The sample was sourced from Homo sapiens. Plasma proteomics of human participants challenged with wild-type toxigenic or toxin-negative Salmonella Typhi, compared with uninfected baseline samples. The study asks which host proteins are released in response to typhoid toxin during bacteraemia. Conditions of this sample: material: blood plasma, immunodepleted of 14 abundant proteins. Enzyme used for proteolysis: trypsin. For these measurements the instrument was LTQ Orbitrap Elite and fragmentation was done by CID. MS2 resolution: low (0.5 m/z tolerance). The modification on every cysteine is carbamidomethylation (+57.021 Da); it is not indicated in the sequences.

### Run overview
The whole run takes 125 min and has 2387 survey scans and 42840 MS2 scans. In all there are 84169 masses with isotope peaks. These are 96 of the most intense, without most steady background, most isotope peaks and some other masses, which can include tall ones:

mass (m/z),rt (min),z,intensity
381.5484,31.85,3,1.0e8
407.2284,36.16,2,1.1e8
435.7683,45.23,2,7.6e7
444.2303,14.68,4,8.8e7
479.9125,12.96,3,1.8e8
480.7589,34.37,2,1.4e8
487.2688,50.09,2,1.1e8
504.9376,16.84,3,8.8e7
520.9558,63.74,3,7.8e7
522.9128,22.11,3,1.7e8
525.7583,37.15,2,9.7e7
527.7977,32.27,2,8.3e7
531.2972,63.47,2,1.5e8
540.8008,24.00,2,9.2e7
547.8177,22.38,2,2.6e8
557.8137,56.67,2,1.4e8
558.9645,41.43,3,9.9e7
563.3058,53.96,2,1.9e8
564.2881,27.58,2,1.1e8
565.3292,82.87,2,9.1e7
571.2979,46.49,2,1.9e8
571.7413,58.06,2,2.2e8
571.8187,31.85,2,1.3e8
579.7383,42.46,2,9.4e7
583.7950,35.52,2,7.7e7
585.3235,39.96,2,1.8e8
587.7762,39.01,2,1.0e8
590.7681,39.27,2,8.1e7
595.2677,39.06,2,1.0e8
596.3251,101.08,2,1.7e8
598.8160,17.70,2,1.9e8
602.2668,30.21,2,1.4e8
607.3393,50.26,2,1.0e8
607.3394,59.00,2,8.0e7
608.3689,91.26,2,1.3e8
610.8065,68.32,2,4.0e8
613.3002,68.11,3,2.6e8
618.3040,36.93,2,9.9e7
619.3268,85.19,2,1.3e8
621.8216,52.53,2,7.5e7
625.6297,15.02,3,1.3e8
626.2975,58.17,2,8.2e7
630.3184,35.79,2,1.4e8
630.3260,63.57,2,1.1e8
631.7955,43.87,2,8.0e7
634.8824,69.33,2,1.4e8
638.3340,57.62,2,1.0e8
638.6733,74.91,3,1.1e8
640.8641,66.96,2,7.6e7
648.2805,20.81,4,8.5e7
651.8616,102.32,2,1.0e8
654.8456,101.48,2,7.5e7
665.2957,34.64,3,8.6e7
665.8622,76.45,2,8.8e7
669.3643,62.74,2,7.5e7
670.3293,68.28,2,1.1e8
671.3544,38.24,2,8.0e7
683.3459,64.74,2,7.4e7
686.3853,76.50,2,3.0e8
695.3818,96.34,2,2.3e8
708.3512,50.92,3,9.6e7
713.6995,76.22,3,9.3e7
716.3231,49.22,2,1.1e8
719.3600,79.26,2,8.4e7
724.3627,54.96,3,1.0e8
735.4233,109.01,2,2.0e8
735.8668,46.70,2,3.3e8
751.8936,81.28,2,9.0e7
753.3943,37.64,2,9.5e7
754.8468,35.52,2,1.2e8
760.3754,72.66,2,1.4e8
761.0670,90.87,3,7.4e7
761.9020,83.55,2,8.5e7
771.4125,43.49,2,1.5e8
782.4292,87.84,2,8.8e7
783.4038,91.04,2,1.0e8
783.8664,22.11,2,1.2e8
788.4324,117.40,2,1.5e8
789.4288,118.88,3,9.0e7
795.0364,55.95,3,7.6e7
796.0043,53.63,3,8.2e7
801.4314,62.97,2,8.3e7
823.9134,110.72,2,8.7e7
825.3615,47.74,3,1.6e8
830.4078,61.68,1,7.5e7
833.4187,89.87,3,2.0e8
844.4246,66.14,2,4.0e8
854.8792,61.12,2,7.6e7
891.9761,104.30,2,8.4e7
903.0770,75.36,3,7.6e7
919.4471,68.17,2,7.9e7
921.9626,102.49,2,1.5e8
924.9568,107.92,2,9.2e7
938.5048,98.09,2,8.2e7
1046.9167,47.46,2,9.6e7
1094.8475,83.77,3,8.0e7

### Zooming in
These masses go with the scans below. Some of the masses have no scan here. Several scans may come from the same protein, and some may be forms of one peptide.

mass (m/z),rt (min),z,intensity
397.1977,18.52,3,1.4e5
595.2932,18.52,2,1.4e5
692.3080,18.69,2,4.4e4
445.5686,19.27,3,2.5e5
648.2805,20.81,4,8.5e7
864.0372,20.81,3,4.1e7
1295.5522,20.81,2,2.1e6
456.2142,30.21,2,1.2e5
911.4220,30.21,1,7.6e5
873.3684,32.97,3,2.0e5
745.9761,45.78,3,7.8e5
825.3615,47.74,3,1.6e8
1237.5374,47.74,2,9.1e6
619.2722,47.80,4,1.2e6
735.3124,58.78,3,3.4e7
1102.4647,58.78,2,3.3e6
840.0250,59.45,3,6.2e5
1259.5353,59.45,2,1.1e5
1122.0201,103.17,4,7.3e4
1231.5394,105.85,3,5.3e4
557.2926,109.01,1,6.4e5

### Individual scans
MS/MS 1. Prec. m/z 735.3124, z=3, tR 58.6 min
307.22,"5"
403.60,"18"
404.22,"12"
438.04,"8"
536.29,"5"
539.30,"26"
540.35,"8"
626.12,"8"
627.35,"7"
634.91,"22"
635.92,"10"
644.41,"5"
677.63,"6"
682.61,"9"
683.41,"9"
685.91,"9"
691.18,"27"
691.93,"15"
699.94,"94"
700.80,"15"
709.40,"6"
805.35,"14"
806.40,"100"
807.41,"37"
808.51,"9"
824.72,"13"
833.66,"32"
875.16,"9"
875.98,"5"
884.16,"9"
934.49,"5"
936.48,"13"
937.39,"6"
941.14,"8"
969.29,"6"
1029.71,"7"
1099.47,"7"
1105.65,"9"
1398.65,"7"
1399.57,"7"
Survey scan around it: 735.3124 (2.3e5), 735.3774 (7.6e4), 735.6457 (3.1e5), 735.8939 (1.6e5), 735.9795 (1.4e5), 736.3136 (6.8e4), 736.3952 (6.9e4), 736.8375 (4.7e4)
Peak annotations: 307.22 -> y2 +CK, 438.04 -> y3 +M, 539.30 -> y4 +T, 709.40 -> y6 +GL, 806.40 -> y7 +P, 934.49 -> y8 +Q, 1105.65 -> y10 +GN, 634.91 -> y11^2 +Y, 1399.57 -> y12 +M, 805.35 -> b7, 936.48 -> b8 +M, 1099.47 -> b9 +Y, 1398.65 -> b12 +GNQ, 699.94 -> b12^2, 833.66 -> b15^2 +PGL, 884.16 -> b16^2 +T, 1029.71 -> b18^2 +MC, 875.16 -> b16-18^2, 403.60 -> b7^2 or y7^2, 540.35 -> y4 isotope, 807.41 -> y7 isotope, 937.39 -> b8 isotope
Likeliest peptide: MHSMNGFMYGNQPGLTMCK [confident]
From: Ceruloplasmin (CP, P00450)

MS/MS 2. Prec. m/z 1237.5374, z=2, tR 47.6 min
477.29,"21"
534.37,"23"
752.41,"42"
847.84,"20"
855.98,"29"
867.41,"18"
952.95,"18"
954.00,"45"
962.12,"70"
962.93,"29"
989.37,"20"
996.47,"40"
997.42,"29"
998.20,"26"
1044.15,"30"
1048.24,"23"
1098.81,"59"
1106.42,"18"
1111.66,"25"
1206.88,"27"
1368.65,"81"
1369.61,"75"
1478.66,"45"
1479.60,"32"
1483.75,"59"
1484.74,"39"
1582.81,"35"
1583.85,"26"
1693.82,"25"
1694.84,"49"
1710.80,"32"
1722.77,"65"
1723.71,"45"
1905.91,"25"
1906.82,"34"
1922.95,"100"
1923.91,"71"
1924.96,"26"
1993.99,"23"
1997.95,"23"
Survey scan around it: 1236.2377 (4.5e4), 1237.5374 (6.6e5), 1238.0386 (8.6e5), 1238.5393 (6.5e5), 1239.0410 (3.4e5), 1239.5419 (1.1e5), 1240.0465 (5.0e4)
Peak annotations: 477.29 -> y4, 752.41 -> y6 +FQ, 867.41 -> y7 +D, 996.47 -> y8 +E, 1111.66 -> y9 +D, 1368.65 -> y11 +KE, 1483.75 -> y12 +D, 1582.81 -> y13 +V, 1710.80 -> y14 +Q, 855.98 -> y14^2, 1922.95 -> y16 +PD, 962.12 -> y16^2, 1993.99 -> y17 +A, 1048.24 -> y18^2 +T, 1098.81 -> y19^2 +T, 1106.42 -> b10, 1478.66 -> b13 +KED, 1722.77 -> b15 +ED, 1997.95 -> b17 +FQ, 1693.82 -> y14-17, 1905.91 -> y16-17, 952.95 -> y16-18^2, 534.37 -> b5-18, 997.42 -> y8 isotope, 1369.61 -> y11 isotope, 1479.60 -> b13 isotope, 1484.74 -> y12 isotope, 1583.85 -> y13 isotope, 1723.71 -> b15 isotope, 1906.82 -> y16-17 isotope, 1923.91 -> y16 isotope
Likeliest peptide: MFTTAPDQVDKEDEDFQESNK [confident]
From: Ceruloplasmin (CP, P00450)

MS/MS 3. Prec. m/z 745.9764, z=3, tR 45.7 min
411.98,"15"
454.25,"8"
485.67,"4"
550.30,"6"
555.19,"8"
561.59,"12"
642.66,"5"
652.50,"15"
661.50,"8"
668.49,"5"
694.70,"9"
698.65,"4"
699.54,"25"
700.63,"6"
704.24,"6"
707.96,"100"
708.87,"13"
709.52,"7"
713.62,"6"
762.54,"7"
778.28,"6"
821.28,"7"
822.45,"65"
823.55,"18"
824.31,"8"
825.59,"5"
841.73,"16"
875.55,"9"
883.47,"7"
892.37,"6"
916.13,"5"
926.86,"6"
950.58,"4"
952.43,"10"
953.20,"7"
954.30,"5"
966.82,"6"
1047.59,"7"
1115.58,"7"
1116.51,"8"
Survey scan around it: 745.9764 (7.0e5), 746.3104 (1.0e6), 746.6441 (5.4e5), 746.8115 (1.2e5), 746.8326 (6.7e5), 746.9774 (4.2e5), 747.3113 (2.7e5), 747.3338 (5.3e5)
Peak annotations: 454.25 -> y3 +M[+15.9949]CK, 555.19 -> y4 +T, 668.49 -> y5 +L, 822.45 -> y7 +PG, 411.98 -> y7^2, 950.58 -> y8 +Q, 561.59 -> y10^2 +GN, 875.55 -> y15^2, 952.43 -> b8, 1115.58 -> b9 +Y, 707.96 -> b12^2 +GNQ, 841.73 -> b15^2 +PGL, 823.55 -> y7 isotope
Likeliest peptide: MHSMNGFM[+15.9949]YGNQPGLTM[+15.9949]CK [tentative]; else MHSM[+15.9949]NGFMYGNQPGLTM[+15.9949]CK [doubtful]; else M[+15.9949]HSMNGFMYGNQPGLTM[+15.9949]CK [doubtful]
The site of the modification is ambiguous.
From: Ceruloplasmin (CP, P00450)

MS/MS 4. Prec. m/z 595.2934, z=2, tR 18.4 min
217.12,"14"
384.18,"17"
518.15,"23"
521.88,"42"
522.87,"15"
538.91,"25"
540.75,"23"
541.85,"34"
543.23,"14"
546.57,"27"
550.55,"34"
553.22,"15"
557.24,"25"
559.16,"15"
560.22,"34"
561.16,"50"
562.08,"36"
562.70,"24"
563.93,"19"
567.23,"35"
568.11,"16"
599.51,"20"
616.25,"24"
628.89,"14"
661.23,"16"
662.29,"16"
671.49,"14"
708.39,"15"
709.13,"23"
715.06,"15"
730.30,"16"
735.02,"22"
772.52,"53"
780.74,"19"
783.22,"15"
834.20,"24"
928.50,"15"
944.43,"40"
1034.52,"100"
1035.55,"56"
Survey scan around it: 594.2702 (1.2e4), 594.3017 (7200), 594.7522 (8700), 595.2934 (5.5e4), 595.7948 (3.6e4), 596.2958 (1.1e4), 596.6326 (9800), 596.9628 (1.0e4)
Peak annotations: 616.25 -> y5, 772.52 -> y6 +R, 944.43 -> y8 +AT, 671.49 -> b6, 834.20 -> b7 +Y, 1034.52 -> b9 +SI, 557.24 -> b5-17, 1035.55 -> b9 isotope
Likeliest peptide: NMATRPYSIH [confident]
From: Ceruloplasmin (CP, P00450)

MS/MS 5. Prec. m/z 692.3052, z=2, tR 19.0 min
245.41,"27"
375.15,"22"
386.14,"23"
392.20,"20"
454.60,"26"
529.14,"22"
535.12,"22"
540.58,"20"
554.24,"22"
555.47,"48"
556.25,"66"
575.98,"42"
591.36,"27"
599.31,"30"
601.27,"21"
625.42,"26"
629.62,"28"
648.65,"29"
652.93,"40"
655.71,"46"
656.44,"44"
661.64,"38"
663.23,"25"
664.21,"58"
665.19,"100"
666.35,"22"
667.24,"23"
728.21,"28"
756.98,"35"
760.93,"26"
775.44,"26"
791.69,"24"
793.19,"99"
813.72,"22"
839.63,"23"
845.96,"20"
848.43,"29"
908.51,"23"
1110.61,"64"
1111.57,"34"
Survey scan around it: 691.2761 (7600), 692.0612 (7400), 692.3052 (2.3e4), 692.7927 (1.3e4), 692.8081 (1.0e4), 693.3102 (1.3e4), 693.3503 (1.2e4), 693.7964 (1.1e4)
Peak annotations: 392.20 -> y4, 656.44 -> y6 +YT, 908.51 -> y8 +DH, 1110.61 -> y10 +TT, 556.25 -> y10^2, 375.15 -> b3 +CLT, 591.36 -> b5 +TD, 775.44 -> y7-18, 1111.57 -> y10 isotope
Likeliest peptide: CLTTDHYTGGMK [confident]
From: Ceruloplasmin (CP, P00450)

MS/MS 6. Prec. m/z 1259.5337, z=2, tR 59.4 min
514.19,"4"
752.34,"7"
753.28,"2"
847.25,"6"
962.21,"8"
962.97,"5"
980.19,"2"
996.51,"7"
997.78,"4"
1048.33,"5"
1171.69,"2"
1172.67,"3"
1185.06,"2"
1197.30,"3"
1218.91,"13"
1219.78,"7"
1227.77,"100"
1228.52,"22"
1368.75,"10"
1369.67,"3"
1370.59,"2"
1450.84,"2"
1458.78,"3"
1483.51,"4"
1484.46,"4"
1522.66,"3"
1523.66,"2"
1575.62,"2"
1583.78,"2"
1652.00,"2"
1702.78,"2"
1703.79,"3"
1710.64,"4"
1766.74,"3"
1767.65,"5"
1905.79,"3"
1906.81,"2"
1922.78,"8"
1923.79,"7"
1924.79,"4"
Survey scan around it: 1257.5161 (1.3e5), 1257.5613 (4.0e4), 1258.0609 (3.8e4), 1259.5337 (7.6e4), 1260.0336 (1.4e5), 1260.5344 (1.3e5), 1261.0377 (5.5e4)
Compared with scan 2, this peptide measures about 43.99 Da heavier. Shared peaks include scan 2's y6, y8, y11, y12, y14 and y16. Shifted by that mass: scan 2's b13 to 1522.66, b15 to 1766.74.
Peak annotations: 752.34 -> y6, 996.51 -> y8 +ED, 1368.75 -> y11 +KED, 1483.51 -> y12 +D, 1710.64 -> y14 +QV, 1922.78 -> y16 +PD, 1522.66 -> b13, 1766.74 -> b15 +ED, 1905.79 -> y16-17, 753.28 -> y6 isotope, 1369.67 -> y11 isotope, 1523.66 -> b13 isotope, 1906.81 -> y16-17 isotope, 1923.79 -> y16 isotope
Likeliest peptide: [+27.9949]-M[+15.9949]FTTAPDQVDKEDEDFQESNK [fairly confident]
From: Ceruloplasmin (CP, P00450)

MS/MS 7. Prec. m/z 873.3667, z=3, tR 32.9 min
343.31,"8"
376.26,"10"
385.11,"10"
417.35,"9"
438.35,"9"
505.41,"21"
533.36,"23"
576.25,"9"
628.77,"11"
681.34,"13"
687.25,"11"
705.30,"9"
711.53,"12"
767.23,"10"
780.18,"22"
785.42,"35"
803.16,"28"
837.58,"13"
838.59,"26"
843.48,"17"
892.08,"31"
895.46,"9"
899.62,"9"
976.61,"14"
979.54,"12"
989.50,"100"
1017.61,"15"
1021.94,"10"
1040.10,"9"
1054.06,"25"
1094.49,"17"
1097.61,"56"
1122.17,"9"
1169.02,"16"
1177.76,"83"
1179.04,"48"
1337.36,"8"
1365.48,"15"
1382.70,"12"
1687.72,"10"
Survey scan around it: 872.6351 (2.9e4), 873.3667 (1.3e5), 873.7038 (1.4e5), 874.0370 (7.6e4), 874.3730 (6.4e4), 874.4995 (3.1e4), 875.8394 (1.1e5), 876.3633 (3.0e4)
Peak annotations: 376.26 -> y3 +SNR, 505.41 -> y4 +E, 780.18 -> y6 +FQ, 895.46 -> y7 +D, 989.50 -> y16^2, 1054.06 -> y17^2 +E, 1097.61 -> y18^2 +S, 1177.76 -> y19^2 +C, 785.42 -> y19^3, 1094.49 -> b9, 1365.48 -> b11 +DK[+27.9949], 1122.17 -> b18^2, 705.30 -> y11^2 or b17^3
Likeliest peptide: TYCSEPEKVDK[+27.9949]DNEDFQESNR [fairly confident]
From: Ceruloplasmin (CP, P00450)

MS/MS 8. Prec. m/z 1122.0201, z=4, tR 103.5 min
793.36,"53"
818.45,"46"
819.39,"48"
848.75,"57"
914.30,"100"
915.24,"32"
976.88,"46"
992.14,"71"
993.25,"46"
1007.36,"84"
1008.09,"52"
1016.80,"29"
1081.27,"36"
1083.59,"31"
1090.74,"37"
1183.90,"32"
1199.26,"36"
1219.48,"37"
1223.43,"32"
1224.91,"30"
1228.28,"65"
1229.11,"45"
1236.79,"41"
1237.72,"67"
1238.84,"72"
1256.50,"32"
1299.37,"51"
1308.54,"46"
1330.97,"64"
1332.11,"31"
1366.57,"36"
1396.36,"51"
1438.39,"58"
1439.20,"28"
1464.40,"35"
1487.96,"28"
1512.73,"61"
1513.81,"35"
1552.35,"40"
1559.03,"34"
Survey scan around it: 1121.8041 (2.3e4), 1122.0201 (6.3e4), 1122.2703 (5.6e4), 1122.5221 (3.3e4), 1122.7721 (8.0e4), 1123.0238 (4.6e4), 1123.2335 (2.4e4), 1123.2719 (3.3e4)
Peak annotations: 793.36 -> y7, 1512.73 -> y13, 1464.40 -> y25^2, 818.45 -> b7, 1559.03 -> b14, 848.75 -> b15^2 +H, 1228.28 -> b21^2, 1256.50 -> b22^2 +G, 1223.43 -> y11 or y32^3, 1513.81 -> y13 isotope
Likeliest peptide: RDTANLFPQTSLTLHMWPDTEGTFNVECLTTDHYTGGMK [fairly confident]
From: Ceruloplasmin (CP, P00450)

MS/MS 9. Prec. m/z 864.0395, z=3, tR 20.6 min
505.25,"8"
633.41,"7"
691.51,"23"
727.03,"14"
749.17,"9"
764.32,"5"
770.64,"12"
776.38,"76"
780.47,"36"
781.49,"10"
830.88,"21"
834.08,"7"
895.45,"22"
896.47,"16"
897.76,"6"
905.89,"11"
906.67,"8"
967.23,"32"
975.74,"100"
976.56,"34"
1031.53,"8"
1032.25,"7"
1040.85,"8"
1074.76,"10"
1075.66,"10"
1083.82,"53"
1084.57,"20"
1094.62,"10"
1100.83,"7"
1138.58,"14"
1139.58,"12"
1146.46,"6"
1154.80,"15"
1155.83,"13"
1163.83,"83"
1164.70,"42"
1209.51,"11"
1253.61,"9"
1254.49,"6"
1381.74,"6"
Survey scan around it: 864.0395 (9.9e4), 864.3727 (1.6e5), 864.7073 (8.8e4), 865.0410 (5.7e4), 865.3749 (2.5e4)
Relative to scan 7, this peptide measures about 27.98 Da lighter. Recurring here: that scan's b9, y4, y6 and y7. Shifted by that mass, divided by the ion's charge: scan 7's y16^2 to 975.74, y18^2 to 1083.82, y19^2 to 1163.83, y19^3 to 776.38.
Peak annotations: 505.25 -> y4, 633.41 -> y5 +Q, 780.47 -> y6 +F, 895.45 -> y7 +D, 1138.58 -> y9 +NE, 1253.61 -> y10 +D, 1381.74 -> y11 +K, 691.51 -> y11^2, 749.17 -> y12^2 +D, 975.74 -> y16^2, 1083.82 -> y18^2 +SE, 1163.83 -> y19^2 +C, 776.38 -> y19^3, 1094.62 -> b9, 1209.51 -> b10 +D, 727.03 -> b12^2 +KD, 905.89 -> b15^2 +NED, 1074.76 -> y18-18^2, 1154.80 -> y19-18^2, 781.49 -> y6 isotope, 896.47 -> y7 isotope, 1139.58 -> y9 isotope, 1254.49 -> y10 isotope
Likeliest peptide: TYCSEPEKVDKDNEDFQESNR [confident]
From: Ceruloplasmin (CP, P00450)

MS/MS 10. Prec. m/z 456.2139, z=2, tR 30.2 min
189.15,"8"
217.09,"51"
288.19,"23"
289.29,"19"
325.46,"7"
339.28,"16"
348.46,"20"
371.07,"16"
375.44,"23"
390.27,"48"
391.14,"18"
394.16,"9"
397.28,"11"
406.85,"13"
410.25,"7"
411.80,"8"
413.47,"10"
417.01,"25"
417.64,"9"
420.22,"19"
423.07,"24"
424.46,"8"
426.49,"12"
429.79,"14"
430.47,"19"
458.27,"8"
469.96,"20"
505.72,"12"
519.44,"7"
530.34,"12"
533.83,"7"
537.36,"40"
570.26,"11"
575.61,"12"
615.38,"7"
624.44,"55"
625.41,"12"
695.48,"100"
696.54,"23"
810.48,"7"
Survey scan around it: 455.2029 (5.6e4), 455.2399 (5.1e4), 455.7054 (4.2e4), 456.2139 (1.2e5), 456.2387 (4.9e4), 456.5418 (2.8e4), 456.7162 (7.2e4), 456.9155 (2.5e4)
Peak annotations: 289.29 -> y2 +NR, 390.27 -> y3 +T, 537.36 -> y4 +F, 624.44 -> y5 +S, 695.48 -> y6 +A, 348.46 -> y6^2, 810.48 -> y7 +D, 217.09 -> b2 +TD, 288.19 -> b3 +A, 519.44 -> y4-18, 189.15 -> a2, 391.14 -> y3 isotope, 625.41 -> y5 isotope, 696.54 -> y6 isotope
Likeliest peptide: TDASFTNR [confident]
From: Ceruloplasmin (CP, P00450)

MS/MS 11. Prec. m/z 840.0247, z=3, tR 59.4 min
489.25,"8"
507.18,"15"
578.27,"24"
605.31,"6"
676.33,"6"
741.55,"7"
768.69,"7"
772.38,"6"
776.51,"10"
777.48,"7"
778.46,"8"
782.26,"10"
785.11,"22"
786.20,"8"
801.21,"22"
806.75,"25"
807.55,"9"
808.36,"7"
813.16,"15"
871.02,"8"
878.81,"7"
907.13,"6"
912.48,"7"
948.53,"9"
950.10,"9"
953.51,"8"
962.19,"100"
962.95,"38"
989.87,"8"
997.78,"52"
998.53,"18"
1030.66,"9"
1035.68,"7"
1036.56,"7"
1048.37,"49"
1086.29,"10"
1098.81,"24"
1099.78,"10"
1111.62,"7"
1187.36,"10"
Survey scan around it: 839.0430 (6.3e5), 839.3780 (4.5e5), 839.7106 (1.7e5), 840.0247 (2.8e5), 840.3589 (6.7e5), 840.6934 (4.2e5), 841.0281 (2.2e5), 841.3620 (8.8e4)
Peak annotations: 605.31 -> y5, 1111.62 -> y9, 962.19 -> y16^2, 997.78 -> y17^2 +A, 1048.37 -> y18^2 +T, 1098.81 -> y19^2 +T, 1035.68 -> b9, 1086.29 -> b18^2, 507.18 -> b4-18, 578.27 -> b5-18, 948.53 -> b16-18^2
Likeliest peptide: [+27.9949]-M[+15.9949]FTTAPDQVDKEDEDFQESNK [tentative]
From: Ceruloplasmin (CP, P00450), if the peptide is right

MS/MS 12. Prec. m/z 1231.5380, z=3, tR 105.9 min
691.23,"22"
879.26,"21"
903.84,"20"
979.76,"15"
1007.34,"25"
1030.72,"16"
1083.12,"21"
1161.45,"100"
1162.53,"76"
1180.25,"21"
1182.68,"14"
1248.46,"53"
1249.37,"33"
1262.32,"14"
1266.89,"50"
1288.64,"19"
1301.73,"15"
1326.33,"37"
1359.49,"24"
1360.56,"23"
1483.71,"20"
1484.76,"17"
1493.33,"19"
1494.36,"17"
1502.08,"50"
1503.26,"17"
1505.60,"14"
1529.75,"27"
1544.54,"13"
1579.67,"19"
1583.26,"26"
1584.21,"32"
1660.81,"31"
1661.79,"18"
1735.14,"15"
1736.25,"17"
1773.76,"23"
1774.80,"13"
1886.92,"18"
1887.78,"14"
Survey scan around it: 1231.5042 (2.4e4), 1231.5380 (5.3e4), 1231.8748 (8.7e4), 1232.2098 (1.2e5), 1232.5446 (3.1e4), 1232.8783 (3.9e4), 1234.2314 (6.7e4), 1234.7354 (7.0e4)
Peak annotations: 1007.34 -> y9, 1161.45 -> y11 +PG, 1248.46 -> y12 +S, 1505.60 -> y14 +EQ, 903.84 -> y17^2 +ATE, 1660.81 -> b14, 1773.76 -> b15 +L, 1886.92 -> b16 +L, 979.76 -> b17^2 +A, 1266.89 -> b22^2, 1579.67 -> b29^2, 1359.49 -> y24^2 or y13-17, 1162.53 -> y11 isotope, 1249.37 -> y12 isotope, 1661.79 -> b14 isotope, 1774.80 -> b15 isotope, 1887.78 -> b16 isotope
Likeliest peptide: ADDKVYPGEQ[-17.0265]YTYM[+15.9949]LLATEEQSPGEGDGNCVTR [doubtful]
From: Ceruloplasmin (CP, P00450), if the peptide is right

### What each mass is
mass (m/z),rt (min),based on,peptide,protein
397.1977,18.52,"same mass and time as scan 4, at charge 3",NMATRPYSIH,CP
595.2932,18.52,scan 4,NMATRPYSIH,CP
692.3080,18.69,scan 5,CLTTDHYTGGMK,CP
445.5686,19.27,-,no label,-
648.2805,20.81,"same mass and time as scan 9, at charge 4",TYCSEPEKVDKDNEDFQESNR,CP
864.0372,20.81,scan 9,TYCSEPEKVDKDNEDFQESNR,CP
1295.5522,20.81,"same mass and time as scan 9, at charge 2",TYCSEPEKVDKDNEDFQESNR,CP
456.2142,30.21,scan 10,TDASFTNR,CP
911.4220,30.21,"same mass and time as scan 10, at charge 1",TDASFTNR,CP
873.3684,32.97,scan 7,TYCSEPEKVDK[+27.9949]DNEDFQESNR,CP
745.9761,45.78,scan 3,MHSMNGFM[+15.9949]YGNQPGLTM[+15.9949]CK (site uncertain),CP
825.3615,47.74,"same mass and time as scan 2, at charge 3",MFTTAPDQVDKEDEDFQESNK,CP
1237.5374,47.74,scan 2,MFTTAPDQVDKEDEDFQESNK,CP
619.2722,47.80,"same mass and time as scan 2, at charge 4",MFTTAPDQVDKEDEDFQESNK,CP
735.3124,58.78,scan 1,MHSMNGFMYGNQPGLTMCK,CP
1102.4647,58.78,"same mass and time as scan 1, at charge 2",MHSMNGFMYGNQPGLTMCK,CP
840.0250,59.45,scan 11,[+27.9949]-M[+15.9949]FTTAPDQVDKEDEDFQESNK (only a guess),"CP, if the peptide is right"
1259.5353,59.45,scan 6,[+27.9949]-M[+15.9949]FTTAPDQVDKEDEDFQESNK,CP
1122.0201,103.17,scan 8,RDTANLFPQTSLTLHMWPDTEGTFNVECLTTDHYTGGMK,CP
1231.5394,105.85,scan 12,ADDKVYPGEQ[-17.0265]YTYM[+15.9949]LLATEEQSPGEGDGNCVTR (only a guess),"CP, if the peptide is right"
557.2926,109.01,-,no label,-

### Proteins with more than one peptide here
- Scans 1, 2, 3, 4, 5, 6, 7, 8, 9 and 10: 7 peptides of Ceruloplasmin (CP, P00450). These scans cover residues 238-258, 429-436, 599-638, 672-710 and 826-835 of its 1065 residues. Scans 11 and 12 may belong here too.